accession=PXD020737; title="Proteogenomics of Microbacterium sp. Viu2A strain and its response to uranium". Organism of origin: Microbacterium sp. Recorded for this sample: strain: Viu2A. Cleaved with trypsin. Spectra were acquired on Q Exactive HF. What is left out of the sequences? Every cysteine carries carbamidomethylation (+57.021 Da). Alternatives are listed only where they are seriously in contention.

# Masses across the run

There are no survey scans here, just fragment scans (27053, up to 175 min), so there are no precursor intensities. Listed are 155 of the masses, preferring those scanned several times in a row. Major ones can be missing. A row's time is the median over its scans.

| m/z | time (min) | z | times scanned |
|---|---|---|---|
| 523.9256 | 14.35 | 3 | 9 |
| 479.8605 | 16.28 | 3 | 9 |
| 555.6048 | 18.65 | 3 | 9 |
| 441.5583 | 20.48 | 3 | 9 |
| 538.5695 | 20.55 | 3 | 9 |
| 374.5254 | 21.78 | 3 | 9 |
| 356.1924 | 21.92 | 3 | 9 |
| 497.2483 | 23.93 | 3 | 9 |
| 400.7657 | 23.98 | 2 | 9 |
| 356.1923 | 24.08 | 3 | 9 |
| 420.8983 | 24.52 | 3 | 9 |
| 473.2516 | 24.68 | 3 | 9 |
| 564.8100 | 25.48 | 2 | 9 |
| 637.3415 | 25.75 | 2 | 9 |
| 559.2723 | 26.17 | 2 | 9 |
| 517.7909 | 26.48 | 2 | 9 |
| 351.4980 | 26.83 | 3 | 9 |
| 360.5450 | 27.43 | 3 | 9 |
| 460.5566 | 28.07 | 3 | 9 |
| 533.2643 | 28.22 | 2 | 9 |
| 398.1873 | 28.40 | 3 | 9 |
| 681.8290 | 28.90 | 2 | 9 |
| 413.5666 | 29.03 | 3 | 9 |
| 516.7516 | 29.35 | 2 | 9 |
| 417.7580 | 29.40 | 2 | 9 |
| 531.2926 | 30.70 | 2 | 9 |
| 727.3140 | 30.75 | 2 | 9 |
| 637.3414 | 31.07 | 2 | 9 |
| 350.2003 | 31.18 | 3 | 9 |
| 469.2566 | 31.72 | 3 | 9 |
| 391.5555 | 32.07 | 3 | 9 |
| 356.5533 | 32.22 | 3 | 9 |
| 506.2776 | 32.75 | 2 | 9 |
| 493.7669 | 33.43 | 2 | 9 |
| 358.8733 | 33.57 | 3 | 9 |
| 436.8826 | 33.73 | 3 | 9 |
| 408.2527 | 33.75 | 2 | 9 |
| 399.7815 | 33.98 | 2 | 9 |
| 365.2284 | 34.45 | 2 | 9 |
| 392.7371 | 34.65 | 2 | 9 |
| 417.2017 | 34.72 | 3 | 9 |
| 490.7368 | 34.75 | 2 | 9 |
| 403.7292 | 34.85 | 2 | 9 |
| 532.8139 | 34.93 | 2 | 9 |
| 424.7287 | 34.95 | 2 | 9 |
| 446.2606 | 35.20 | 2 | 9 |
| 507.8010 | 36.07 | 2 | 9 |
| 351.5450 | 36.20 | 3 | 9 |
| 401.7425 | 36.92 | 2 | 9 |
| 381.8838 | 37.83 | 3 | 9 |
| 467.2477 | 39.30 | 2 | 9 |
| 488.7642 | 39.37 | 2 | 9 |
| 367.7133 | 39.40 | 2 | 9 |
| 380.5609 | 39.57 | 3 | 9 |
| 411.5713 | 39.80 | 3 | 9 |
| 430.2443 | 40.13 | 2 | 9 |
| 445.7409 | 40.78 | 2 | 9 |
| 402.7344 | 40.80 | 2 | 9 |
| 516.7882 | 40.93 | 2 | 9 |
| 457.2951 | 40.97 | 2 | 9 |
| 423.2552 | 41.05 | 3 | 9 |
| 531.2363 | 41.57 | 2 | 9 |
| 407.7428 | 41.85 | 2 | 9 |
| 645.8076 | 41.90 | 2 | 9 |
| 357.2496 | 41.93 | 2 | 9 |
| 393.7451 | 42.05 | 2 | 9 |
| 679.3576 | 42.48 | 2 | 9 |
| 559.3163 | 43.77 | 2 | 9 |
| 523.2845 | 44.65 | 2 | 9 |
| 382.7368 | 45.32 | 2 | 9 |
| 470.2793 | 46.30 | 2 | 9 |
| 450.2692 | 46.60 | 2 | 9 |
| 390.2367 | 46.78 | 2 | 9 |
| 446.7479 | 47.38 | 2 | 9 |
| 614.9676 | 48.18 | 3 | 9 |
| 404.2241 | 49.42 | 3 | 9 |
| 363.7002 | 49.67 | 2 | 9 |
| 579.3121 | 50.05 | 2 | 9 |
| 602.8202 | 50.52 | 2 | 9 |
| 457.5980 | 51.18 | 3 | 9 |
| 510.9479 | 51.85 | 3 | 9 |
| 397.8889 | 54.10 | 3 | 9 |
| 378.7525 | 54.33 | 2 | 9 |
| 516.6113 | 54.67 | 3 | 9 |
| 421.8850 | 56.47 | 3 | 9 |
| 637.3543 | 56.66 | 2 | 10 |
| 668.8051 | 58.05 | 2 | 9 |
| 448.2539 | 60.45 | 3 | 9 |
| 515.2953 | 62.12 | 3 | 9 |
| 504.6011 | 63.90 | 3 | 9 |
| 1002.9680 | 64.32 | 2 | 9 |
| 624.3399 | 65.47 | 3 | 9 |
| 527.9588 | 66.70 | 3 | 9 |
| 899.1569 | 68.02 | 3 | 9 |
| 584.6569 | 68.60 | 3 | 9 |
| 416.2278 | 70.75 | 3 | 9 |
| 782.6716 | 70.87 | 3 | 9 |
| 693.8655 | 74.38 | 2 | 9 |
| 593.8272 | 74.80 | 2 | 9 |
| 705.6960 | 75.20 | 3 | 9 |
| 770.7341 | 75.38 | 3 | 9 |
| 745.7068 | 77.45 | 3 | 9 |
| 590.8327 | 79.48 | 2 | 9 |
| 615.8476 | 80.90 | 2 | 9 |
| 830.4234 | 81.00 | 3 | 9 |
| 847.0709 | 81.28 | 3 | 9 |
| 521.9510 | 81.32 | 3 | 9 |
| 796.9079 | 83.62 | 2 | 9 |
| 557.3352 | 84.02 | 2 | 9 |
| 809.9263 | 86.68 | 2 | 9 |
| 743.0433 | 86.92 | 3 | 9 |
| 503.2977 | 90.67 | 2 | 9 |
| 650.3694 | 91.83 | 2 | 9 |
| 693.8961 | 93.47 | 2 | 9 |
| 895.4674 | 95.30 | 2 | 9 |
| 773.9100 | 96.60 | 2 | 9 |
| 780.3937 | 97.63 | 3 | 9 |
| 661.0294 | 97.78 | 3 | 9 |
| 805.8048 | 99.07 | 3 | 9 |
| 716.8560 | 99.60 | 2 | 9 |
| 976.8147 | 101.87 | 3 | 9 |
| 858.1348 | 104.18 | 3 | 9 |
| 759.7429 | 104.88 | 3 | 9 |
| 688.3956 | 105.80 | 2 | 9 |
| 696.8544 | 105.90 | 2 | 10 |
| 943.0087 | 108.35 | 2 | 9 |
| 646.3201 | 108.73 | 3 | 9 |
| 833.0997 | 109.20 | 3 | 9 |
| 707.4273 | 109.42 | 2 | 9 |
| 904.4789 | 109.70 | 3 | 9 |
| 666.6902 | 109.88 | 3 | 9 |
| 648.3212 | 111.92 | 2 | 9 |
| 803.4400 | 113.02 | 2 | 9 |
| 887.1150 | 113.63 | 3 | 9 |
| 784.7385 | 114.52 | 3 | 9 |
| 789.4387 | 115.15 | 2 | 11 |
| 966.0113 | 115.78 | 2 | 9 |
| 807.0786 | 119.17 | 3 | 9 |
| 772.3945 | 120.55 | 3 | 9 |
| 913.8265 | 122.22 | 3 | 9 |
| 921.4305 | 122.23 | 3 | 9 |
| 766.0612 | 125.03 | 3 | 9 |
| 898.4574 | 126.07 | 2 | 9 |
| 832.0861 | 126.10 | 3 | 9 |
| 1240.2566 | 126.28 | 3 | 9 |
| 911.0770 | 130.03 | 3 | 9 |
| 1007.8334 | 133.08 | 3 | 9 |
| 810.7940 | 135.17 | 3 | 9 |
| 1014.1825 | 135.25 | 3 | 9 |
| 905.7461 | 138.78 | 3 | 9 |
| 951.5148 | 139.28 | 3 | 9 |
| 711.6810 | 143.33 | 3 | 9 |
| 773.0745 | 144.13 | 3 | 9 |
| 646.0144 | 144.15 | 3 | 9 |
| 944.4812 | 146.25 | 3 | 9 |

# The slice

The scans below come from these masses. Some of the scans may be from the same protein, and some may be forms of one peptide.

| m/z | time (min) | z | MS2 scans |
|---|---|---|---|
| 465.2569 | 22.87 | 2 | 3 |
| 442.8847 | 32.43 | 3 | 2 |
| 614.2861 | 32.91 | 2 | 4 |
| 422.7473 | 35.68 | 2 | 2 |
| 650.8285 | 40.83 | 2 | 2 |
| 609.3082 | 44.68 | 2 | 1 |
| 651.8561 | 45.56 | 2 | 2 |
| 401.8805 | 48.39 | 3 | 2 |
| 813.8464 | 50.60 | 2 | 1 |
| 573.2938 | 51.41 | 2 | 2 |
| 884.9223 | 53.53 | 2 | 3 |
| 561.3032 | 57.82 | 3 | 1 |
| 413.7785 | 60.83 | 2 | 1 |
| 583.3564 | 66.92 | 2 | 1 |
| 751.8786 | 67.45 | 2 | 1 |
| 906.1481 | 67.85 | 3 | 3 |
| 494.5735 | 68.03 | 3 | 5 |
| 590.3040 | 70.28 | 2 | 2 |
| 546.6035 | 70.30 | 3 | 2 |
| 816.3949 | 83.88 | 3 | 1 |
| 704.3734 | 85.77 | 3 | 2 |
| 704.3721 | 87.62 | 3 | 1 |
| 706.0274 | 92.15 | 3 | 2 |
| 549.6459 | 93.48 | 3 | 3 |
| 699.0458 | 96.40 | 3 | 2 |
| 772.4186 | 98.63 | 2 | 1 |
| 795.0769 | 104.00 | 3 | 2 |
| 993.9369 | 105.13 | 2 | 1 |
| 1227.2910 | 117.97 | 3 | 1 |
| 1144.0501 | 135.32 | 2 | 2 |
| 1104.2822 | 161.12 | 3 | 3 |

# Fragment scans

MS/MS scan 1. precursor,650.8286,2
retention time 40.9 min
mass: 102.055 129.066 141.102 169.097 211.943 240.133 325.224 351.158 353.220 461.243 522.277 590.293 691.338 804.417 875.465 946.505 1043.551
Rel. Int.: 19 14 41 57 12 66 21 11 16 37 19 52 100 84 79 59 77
Proposed sequence: AGEPAALTEATNR, almost certain
Labelled peaks: [(691.34, "y6"), (804.42, "y7"), (875.47, "y8"), (1043.55, "y10"), (240.13, "int PAA"), (946.51, "y9"), (169.10, "int PA"), (590.29, "y5"), (141.10, "int PA-CO"), (461.24, "y4"), (102.06, "immonium E"), (522.28, "y10++"), (353.22, "int PAAL"), (129.07, "b2")]

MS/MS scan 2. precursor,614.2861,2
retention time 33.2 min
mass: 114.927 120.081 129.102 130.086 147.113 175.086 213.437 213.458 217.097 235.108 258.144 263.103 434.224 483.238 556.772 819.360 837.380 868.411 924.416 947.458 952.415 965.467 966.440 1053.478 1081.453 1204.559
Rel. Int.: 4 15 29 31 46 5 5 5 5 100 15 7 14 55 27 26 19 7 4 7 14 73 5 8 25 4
Proposed sequence: DFPYRDSAEK, almost certain
Labelled peaks: [(235.11, "a2"), (965.47, "y8"), (483.24, "y8++"), (147.11, "y1"), (130.09, "y1-NH3"), (129.10, "y1-H2O"), (556.77, "y9++"), (1081.45, "b9"), (120.08, "immonium F"), (258.14, "y2-H2O"), (434.22, "y4"), (952.42, "b8"), (868.41, "y7"), (263.10, "b2"), (947.46, "y8-H2O"), (924.42, "a8")]

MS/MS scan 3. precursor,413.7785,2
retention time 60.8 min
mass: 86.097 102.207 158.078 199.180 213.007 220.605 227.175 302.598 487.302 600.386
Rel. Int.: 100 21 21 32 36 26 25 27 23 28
Proposed sequence: ILLAQIR, about even or ILLAQLR, about even
Labelled peaks (best match): [(86.10, "immonium L/I"), (199.18, "a2"), (600.39, "y5"), (227.18, "b2"), (487.30, "y4")]

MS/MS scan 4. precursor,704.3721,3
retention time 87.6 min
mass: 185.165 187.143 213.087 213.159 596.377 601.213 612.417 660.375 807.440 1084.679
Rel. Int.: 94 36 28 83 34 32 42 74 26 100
Proposed sequence: TLEHLNVSLETVDPIM[Oxidation]GVK, about even
Labelled peaks: [(660.38, "y6"), (187.14, "a2"), (596.38, "y6-CH4SO"), (807.44, "b7")]

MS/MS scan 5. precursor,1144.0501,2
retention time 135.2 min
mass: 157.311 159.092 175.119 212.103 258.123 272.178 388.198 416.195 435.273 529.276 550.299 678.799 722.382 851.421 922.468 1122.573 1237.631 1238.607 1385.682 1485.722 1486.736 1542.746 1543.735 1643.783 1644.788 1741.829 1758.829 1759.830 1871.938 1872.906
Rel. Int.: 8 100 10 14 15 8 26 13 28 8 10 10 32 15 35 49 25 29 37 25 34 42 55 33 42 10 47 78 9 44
Proposed sequence: GTAWLDTGTFDSLAEATDFIR, almost certain
Labelled peaks: [(159.09, "immonium W"), (1759.83, "y16 13C"), (1122.57, "y10"), (1758.83, "y16"), (1644.79, "y15 13C"), (1542.75, "y14"), (922.47, "y8"), (1486.74, "y13 13C"), (1643.78, "y15"), (722.38, "y6"), (435.27, "y3"), (388.20, "a4"), (1485.72, "y13"), (851.42, "y7"), (258.12, "int AW"), (212.10, "b3-H2O"), (416.20, "b4"), (550.30, "y4"), (175.12, "y1"), (1871.94, "y17"), (529.28, "b5")]

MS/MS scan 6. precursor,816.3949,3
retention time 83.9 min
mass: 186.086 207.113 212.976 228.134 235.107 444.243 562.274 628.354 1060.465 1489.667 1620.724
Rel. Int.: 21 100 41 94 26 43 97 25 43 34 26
Proposed sequence: INAGGTTVLMATHEAGFVDQMQR, about even
Labelled peaks: [(562.27, "y4"), (228.13, "b2"), (1489.67, "y13"), (1620.72, "y14"), (186.09, "int NA")]

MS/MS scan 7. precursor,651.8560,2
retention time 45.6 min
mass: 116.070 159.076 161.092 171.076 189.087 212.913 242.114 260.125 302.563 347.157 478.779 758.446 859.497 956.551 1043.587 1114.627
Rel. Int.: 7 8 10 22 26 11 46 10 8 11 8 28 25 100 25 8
Proposed sequence: STASPTGAQITLR, highly likely
Labelled peaks: [(956.55, "y9"), (242.11, "b3-H2O"), (758.45, "y7"), (189.09, "b2"), (1043.59, "y10"), (859.50, "y8"), (171.08, "b2-H2O"), (347.16, "b4"), (260.13, "b3"), (161.09, "a2"), (1114.63, "y11"), (478.78, "y9++"), (159.08, "int AS")]

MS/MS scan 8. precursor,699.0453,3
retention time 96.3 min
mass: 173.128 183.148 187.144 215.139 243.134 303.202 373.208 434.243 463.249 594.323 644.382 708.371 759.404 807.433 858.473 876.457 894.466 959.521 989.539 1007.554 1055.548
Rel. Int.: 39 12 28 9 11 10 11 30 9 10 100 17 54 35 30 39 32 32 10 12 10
Proposed sequence: TLEHLNVSLETVDPIMGVK, almost certain
Labelled peaks: [(644.38, "y6"), (759.40, "y7"), (807.43, "b7"), (959.52, "y9"), (894.47, "b8"), (434.24, "y4"), (858.47, "y8"), (187.14, "a2"), (708.37, "b6"), (1007.55, "b9"), (243.13, "int LE"), (594.32, "b5"), (303.20, "y3"), (989.54, "b9-H2O"), (215.14, "b2")]

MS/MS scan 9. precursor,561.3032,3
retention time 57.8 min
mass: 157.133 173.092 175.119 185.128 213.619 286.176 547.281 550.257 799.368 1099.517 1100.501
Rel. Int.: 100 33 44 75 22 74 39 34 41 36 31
Proposed sequence: LATALLSGGVHDGDTVR, highly likely
Labelled peaks: [(157.13, "a2"), (185.13, "b2"), (286.18, "b3"), (175.12, "y1"), (799.37, "y7"), (547.28, "y5"), (1099.52, "y11"), (550.26, "y11++"), (173.09, "int AT")]

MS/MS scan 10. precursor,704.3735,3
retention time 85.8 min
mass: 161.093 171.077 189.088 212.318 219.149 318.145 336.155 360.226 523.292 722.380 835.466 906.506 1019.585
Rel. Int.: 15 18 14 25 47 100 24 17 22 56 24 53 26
Proposed sequence: STFVLDEDGKIALAQYNVK, highly likely
Labelled peaks: [(318.15, "b3-H2O"), (722.38, "y6"), (906.51, "y8"), (1019.59, "y9"), (336.16, "b3"), (835.47, "y7"), (523.29, "y4"), (171.08, "b2-H2O"), (360.23, "y3"), (161.09, "a2"), (189.09, "b2")]

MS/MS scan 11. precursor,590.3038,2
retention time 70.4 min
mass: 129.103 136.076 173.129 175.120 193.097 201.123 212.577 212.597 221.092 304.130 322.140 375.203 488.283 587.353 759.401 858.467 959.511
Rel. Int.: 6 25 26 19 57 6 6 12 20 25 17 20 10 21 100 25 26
Proposed sequence: GYTVGDVLAER, almost certain
Labelled peaks: [(759.40, "y7"), (193.10, "a2"), (173.13, "int TV-CO"), (959.51, "y9"), (136.08, "immonium Y"), (304.13, "b3-H2O"), (858.47, "y8"), (587.35, "y5"), (221.09, "b2"), (375.20, "y3"), (175.12, "y1"), (322.14, "b3"), (488.28, "y4"), (201.12, "int TV")]

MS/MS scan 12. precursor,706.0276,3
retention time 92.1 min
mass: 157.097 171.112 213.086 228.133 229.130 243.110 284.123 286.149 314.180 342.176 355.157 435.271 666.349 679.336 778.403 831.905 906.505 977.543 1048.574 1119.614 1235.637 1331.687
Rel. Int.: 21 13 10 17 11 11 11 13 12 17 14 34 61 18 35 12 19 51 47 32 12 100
Proposed sequence: GVIGGAGASDPDAAAKVEDLFR, highly likely
Labelled peaks: [(1331.69, "y12"), (666.35, "y12++"), (977.54, "y8"), (1048.57, "y9"), (778.40, "y6"), (435.27, "y3"), (1119.61, "y10"), (157.10, "b2"), (906.51, "y7"), (679.34, "y5"), (228.13, "int IGG"), (355.16, "int PDAA"), (171.11, "int IG"), (284.12, "int PDA"), (243.11, "int GGAG"), (213.09, "int DP")]

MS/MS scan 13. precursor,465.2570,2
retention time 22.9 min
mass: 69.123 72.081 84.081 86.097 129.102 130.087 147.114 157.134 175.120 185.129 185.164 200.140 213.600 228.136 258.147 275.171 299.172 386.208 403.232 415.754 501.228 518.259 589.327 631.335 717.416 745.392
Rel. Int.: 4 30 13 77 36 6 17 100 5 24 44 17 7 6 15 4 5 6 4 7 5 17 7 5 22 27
Proposed sequence: AINIDQQK, almost certain
Labelled peaks: [(157.13, "a2"), (86.10, "immonium L/I"), (129.10, "y1-H2O"), (745.39, "y6"), (185.13, "b2"), (147.11, "y1"), (200.14, "int IN-CO"), (518.26, "y4"), (258.15, "y2-NH3"), (84.08, "immonium K-NH3"), (228.14, "int IN"), (130.09, "y1-NH3"), (386.21, "y3-NH3"), (631.34, "y5"), (299.17, "b3"), (501.23, "y4-NH3"), (275.17, "y2"), (403.23, "y3")]

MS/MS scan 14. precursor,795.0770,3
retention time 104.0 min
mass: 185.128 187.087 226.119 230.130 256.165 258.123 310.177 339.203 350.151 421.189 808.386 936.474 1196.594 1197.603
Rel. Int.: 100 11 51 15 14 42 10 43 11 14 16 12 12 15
Proposed sequence: IAAWYMPQIILM[Oxidation]KPDGTQYK, highly likely
Labelled peaks: [(185.13, "b2"), (226.12, "int PQ"), (339.20, "int PQI"), (258.12, "int AW"), (808.39, "y7"), (1197.60, "y10 13C"), (230.13, "int AW-CO"), (256.17, "b3"), (421.19, "int AWY"), (936.47, "y8"), (1196.59, "y10"), (350.15, "int WY"), (310.18, "y2")]

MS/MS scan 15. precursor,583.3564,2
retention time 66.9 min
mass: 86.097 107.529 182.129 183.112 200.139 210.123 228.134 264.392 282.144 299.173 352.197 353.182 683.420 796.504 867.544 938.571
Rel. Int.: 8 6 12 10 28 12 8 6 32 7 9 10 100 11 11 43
Proposed sequence: QVAALPVAQLR, highly likely
Labelled peaks: [(683.42, "y6"), (938.57, "y9"), (282.14, "b3-NH3"), (200.14, "a2"), (210.12, "b2-H2O"), (867.54, "y8"), (796.50, "y7"), (353.18, "b4-NH3"), (352.20, "b4-H2O"), (86.10, "immonium L/I"), (228.13, "b2"), (299.17, "b3")]

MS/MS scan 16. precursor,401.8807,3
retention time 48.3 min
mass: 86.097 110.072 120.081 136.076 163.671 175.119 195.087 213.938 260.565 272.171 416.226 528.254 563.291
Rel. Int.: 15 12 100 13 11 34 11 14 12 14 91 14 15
Proposed sequence: VGHAYLFSGPR, almost certain
Labelled peaks: [(120.08, "immonium F"), (416.23, "y4"), (175.12, "y1"), (563.29, "y5"), (86.10, "immonium L/I"), (528.25, "b5"), (272.17, "y2"), (136.08, "immonium Y"), (110.07, "immonium H"), (195.09, "int GH")]

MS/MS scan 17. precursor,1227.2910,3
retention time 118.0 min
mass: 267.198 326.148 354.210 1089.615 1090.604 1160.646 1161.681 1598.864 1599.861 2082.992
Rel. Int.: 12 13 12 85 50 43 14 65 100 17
Proposed sequence: YFNPIGAHESGLIGEDPNGIPNNLAPYISQVAVGR, about even
Labelled peaks: [(1599.86, "y15 13C"), (1089.62, "y10"), (1598.86, "y15"), (1160.65, "y11"), (326.15, "int PNN")]

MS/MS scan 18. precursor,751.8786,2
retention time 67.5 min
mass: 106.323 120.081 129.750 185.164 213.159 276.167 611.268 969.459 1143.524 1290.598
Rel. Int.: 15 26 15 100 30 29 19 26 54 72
Proposed sequence: LVFSSSATVYGDTR, highly likely
Labelled peaks: [(185.16, "a2"), (1290.60, "y12"), (1143.52, "y11"), (213.16, "b2"), (276.17, "y2"), (120.08, "immonium F"), (969.46, "y9"), (611.27, "y5")]

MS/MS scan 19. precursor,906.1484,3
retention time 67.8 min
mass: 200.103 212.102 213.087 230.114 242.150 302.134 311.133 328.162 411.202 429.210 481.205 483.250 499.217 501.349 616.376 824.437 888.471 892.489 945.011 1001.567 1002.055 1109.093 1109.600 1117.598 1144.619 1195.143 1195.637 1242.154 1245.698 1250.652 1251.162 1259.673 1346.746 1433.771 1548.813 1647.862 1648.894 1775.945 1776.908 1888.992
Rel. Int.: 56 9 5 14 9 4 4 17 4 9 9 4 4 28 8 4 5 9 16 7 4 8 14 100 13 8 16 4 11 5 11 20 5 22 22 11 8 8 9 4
Proposed sequence: AQQTANTILQVDSTKPQFEDVKVR, almost certain
Labelled peaks: [(1117.60, "y9"), (200.10, "b2"), (501.35, "y4"), (1548.81, "y13"), (1433.77, "y12"), (328.16, "b3"), (1195.64, "y21++ 13C"), (945.01, "y16++"), (230.11, "int QT"), (1109.60, "y19++ 13C"), (1144.62, "y20++"), (1647.86, "y14"), (1245.70, "y10"), (1251.16, "y22-NH3++ 13C"), (212.10, "int QT-H2O"), (429.21, "b4"), (892.49, "y7"), (242.15, "int LQ"), (1195.14, "y21++"), (1775.95, "y15"), (1109.09, "y19++"), (616.38, "y5"), (1001.57, "y17++"), (888.47, "y15++"), (1250.65, "y22-NH3++"), (1346.75, "y11"), (411.20, "b4-H2O"), (1888.99, "y16"), (824.44, "y14++"), (311.13, "b3-NH3"), (302.13, "int VDS")]

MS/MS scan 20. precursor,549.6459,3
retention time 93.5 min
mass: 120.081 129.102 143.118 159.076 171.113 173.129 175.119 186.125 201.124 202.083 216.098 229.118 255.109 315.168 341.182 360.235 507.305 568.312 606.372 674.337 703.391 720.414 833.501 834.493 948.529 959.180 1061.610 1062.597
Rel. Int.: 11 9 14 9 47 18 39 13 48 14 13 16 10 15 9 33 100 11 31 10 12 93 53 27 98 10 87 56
Proposed sequence: LGTNSLLDINVFGKR, almost certain
Labelled peaks: [(507.31, "y4"), (948.53, "y8"), (720.41, "y6"), (1061.61, "y9"), (833.50, "y7"), (201.12, "int SL"), (171.11, "b2"), (175.12, "y1"), (360.24, "y3"), (606.37, "y5"), (173.13, "int SL-CO"), (229.12, "int LD"), (315.17, "int NSL"), (143.12, "a2"), (202.08, "int NS"), (216.10, "int TN"), (186.13, "int GK"), (703.39, "y6-NH3"), (120.08, "immonium F"), (568.31, "b6-H2O"), (159.08, "int GT")]

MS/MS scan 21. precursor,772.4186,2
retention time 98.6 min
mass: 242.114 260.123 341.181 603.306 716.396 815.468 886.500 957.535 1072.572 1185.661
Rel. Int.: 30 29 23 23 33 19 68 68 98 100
Proposed sequence: TGTVLDAAVLIEGER, almost certain
Labelled peaks: [(1185.66, "y11"), (1072.57, "y10"), (886.50, "y8"), (957.54, "y9"), (716.40, "y6"), (242.11, "b3-H2O"), (260.12, "b3"), (603.31, "y5"), (341.18, "b4-H2O"), (815.47, "y7")]

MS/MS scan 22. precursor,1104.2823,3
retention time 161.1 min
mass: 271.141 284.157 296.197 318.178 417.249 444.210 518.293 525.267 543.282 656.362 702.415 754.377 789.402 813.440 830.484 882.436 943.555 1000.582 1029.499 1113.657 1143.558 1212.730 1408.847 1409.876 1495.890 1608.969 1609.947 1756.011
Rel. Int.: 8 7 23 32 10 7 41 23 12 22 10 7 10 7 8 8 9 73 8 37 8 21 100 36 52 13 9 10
Proposed sequence: not identified

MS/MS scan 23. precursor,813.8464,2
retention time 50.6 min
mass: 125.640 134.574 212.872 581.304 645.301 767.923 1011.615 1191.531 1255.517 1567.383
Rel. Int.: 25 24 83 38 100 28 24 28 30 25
Proposed sequence: NEQGEFNYPPM[Oxidation]ER, about even
Labelled peaks: [(645.30, "y5"), (581.30, "y5-CH4SO"), (1255.52, "y10")]

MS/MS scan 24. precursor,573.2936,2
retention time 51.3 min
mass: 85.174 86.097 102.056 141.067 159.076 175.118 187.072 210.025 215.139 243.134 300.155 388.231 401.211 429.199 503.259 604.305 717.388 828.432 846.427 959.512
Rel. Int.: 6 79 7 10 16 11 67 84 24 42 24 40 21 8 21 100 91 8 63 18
Proposed sequence: GELEITDVNR, almost certain
Labelled peaks: [(604.31, "y5"), (717.39, "y6"), (86.10, "immonium L/I"), (187.07, "b2"), (846.43, "y7"), (243.13, "int EL"), (388.23, "y3"), (300.16, "b3"), (215.14, "int IT"), (503.26, "y4"), (959.51, "y8"), (159.08, "a2"), (175.12, "y1"), (828.43, "y7-H2O"), (429.20, "b4"), (102.06, "immonium E")]

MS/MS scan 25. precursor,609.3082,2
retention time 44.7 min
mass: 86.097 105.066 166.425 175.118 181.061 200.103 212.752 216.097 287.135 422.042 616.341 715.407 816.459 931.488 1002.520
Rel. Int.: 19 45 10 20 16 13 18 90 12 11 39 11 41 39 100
Proposed sequence: SQADTVAQELR, almost certain
Labelled peaks: [(1002.52, "y9"), (216.10, "b2"), (816.46, "y7"), (931.49, "y8"), (616.34, "y5"), (175.12, "y1"), (86.10, "immonium L/I"), (200.10, "int QA"), (287.14, "b3"), (715.41, "y6")]

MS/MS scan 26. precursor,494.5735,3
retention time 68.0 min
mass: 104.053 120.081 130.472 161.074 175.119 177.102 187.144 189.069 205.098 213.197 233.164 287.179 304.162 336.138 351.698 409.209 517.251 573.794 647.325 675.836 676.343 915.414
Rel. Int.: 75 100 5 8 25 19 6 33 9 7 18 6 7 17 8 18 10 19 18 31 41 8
Proposed sequence: MGFLTDDELRER, almost certain
Labelled peaks: [(120.08, "immonium F"), (104.05, "immonium M"), (676.34, "y11++ 13C"), (189.07, "b2"), (675.84, "y11++"), (175.12, "y1"), (177.10, "int GF-CO"), (573.79, "y9++"), (647.33, "y10++"), (409.21, "y6++"), (336.14, "b3"), (517.25, "y8++"), (205.10, "int GF"), (351.70, "y5++"), (915.41, "y7-NH3"), (161.07, "a2"), (304.16, "y2"), (287.18, "y4++")]

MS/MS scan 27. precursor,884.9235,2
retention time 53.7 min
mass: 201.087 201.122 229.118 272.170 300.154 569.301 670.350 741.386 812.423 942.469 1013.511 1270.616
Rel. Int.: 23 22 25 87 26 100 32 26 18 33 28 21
Proposed sequence: DIAEAEQAEAATPAEPR, highly likely
Labelled peaks: [(569.30, "y5"), (272.17, "y2"), (670.35, "y6"), (300.15, "b3"), (741.39, "y7"), (229.12, "b2"), (201.09, "int AE"), (201.12, "a2"), (812.42, "y8")]

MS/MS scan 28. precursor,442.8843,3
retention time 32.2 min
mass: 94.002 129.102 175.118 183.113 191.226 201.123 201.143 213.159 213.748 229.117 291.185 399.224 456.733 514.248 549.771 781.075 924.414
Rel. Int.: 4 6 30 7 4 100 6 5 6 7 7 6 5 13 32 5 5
Proposed sequence: DLADDTDRLHR, almost certain
Labelled peaks: [(201.12, "a2"), (549.77, "y9++"), (175.12, "y1"), (514.25, "y8++"), (229.12, "b2"), (291.19, "y4++"), (399.22, "y6++"), (456.73, "y7++")]

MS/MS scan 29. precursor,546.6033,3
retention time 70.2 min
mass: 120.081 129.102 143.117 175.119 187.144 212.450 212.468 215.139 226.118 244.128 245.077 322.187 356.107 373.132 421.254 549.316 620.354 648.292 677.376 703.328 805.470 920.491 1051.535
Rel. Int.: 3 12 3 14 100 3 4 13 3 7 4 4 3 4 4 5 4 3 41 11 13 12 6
Proposed sequence: TLQDEMDKGAQVFR, almost certain
Labelled peaks: [(187.14, "a2"), (677.38, "y6"), (175.12, "y1"), (215.14, "b2"), (805.47, "y7"), (920.49, "y8"), (703.33, "y12-H2O++"), (244.13, "int DK"), (1051.54, "y9"), (549.32, "y4"), (620.35, "y5"), (245.08, "int DE"), (421.25, "y3"), (322.19, "y2"), (120.08, "immonium F")]

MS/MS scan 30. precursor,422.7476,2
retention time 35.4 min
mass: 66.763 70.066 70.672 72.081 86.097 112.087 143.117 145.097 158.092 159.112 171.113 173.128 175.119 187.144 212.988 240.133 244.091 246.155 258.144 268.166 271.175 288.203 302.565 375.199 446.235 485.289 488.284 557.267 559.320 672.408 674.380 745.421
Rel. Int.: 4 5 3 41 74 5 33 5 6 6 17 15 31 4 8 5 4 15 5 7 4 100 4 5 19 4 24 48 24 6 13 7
Proposed sequence: VASVAELR, almost certain
Labelled peaks: [(288.20, "y2"), (86.10, "immonium L/I"), (72.08, "immonium V"), (143.12, "a2"), (175.12, "y1"), (488.28, "y4"), (171.11, "b2"), (674.38, "y6"), (745.42, "y7"), (158.09, "y1-NH3"), (240.13, "b3-H2O"), (112.09, "immonium R-NH3"), (258.14, "b3"), (271.18, "y2-NH3")]

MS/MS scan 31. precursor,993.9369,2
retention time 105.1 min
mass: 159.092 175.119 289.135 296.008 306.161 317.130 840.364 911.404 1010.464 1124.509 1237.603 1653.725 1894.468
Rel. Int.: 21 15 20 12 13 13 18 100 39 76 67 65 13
Proposed sequence: WFDDGELNVAYNCLDR, highly likely
Labelled peaks: [(911.40, "y7"), (1124.51, "y9"), (1237.60, "y10"), (1653.73, "y14"), (1010.46, "y8"), (159.09, "immonium W"), (840.36, "y6"), (175.12, "y1"), (306.16, "a2")]

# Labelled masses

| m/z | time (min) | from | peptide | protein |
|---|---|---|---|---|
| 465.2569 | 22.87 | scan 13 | AINIDQQK | ABC transporter family substrate-binding protein (A0AAD4A024) |
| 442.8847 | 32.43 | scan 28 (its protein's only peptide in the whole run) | DLADDTDRLHR | Squalene/phytoene synthase family protein (A0ACD4B3B7) (rests on one peptide) |
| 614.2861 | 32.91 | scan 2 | DFPYRDSAEK | argG |
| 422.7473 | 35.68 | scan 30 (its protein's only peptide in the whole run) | VASVAELR | HAD hydrolase-like protein (A0AAD3WZJ7) (rests on one peptide) |
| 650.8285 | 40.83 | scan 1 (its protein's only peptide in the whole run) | AGEPAALTEATNR | Lysophospholipid acyltransferase family protein (A0AAJ5SGR9) (rests on one peptide) |
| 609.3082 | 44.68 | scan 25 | SQADTVAQELR | Septicolysin (A0A4Y4BBF1) |
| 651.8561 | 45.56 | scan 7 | STASPTGAQITLR | Aldose 1-epimerase family protein (A0AAJ5VC82) |
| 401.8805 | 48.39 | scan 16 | VGHAYLFSGPR | dnaX |
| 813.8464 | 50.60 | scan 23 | NEQGEFNYPPM[Oxidation]ER (uncertain) | sdhA, if the peptide is right |
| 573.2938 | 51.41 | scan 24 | GELEITDVNR | rfbA |
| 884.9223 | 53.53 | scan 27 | DIAEAEQAEAATPAEPR | AAA domain-containing protein (A0AAD3ZYJ2) |
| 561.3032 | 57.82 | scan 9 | LATALLSGGVHDGDTVR | AAA domain-containing protein (A0AAD3ZYJ2) |
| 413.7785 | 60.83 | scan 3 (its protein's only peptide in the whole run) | ILLAQIR (I or L uncertain) | LacI family transcriptional regulator (A0ACD4B3M6) (rests on one peptide) |
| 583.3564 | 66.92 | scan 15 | QVAALPVAQLR | Septicolysin (A0A4Y4BBF1) |
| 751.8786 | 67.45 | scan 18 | LVFSSSATVYGDTR | galE |
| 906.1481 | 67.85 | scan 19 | AQQTANTILQVDSTKPQFEDVKVR | ABC transporter family substrate-binding protein (A0AAD4A024) |
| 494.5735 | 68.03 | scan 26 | MGFLTDDELRER | rfbA |
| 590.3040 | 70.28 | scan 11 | GYTVGDVLAER | MaoC family dehydratase N-terminal domain-containing protein (A0ACD4B3R5) |
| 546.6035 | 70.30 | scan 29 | TLQDEMDKGAQVFR | sdhA |
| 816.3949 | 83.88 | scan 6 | INAGGTTVLMATHEAGFVDQMQR (uncertain) | ftsE, if the peptide is right |
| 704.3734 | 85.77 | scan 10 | STFVLDEDGKIALAQYNVK | bcp |
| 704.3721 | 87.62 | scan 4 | TLEHLNVSLETVDPIM[Oxidation]GVK (uncertain) | argG, if the peptide is right |
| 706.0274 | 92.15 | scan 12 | GVIGGAGASDPDAAAKVEDLFR | DUF3710 domain-containing protein (A0AAD3X549) |
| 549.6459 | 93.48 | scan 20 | LGTNSLLDINVFGKR | sdhA |
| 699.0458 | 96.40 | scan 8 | TLEHLNVSLETVDPIMGVK | argG |
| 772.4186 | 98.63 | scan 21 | TGTVLDAAVLIEGER | hutI |
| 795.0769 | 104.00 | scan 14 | IAAWYMPQIILM[Oxidation]KPDGTQYK | ABC transporter family substrate-binding protein (A0AAD4A024) |
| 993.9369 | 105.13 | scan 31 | WFDDGELNVAYNCLDR | a variant or close relative of acsA |
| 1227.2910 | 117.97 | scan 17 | YFNPIGAHESGLIGEDPNGIPNNLAPYISQVAVGR (uncertain) | galE, if the peptide is right |
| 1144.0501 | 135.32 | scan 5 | GTAWLDTGTFDSLAEATDFIR | rfbA |
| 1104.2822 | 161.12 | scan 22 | unknown | - |

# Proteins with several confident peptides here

- Scans 2 and 8: 2 peptides of Argininosuccinate synthase (argG, A0ACD4B6H0, Microbacterium maritypicum). These scans cover residues 180-189 and 206-224 of its 481 residues. Scan 4 may belong here too.
- Scans 5, 24 and 26: 3 peptides of Glucose-1-phosphate thymidylyltransferase RfbA (rfbA, A0ACD4B2Y3, Microbacterium maritypicum). These scans cover residues 192-201, 217-237 and 257-268 of its 290 residues.
- Scans 9 and 27: 2 peptides of AAA domain-containing protein (F6W70_00990, A0AAD3ZYJ2, Microbacterium maritypicum). These scans cover residues 368-384 and 686-702 of its 735 residues.
- Scans 13, 14 and 19: 3 peptides of ABC transporter family substrate-binding protein (F6W70_09620, A0AAD4A024, Microbacterium maritypicum). These scans cover residues 86-105, 303-326 and 332-339 of its 569 residues.
- Scans 15 and 25: 2 peptides of Septicolysin (MLI01_20980, A0A4Y4BBF1, Microbacterium maritypicum). These scans cover residues 117-138 of its 160 residues.
- Scans 20 and 29: 2 peptides of Succinate dehydrogenase flavoprotein subunit (sdhA, A0A4Y4B7Z2, Microbacterium maritypicum). These scans cover residues 409-423 and 470-483 of its 608 residues. Scan 23 may belong here too.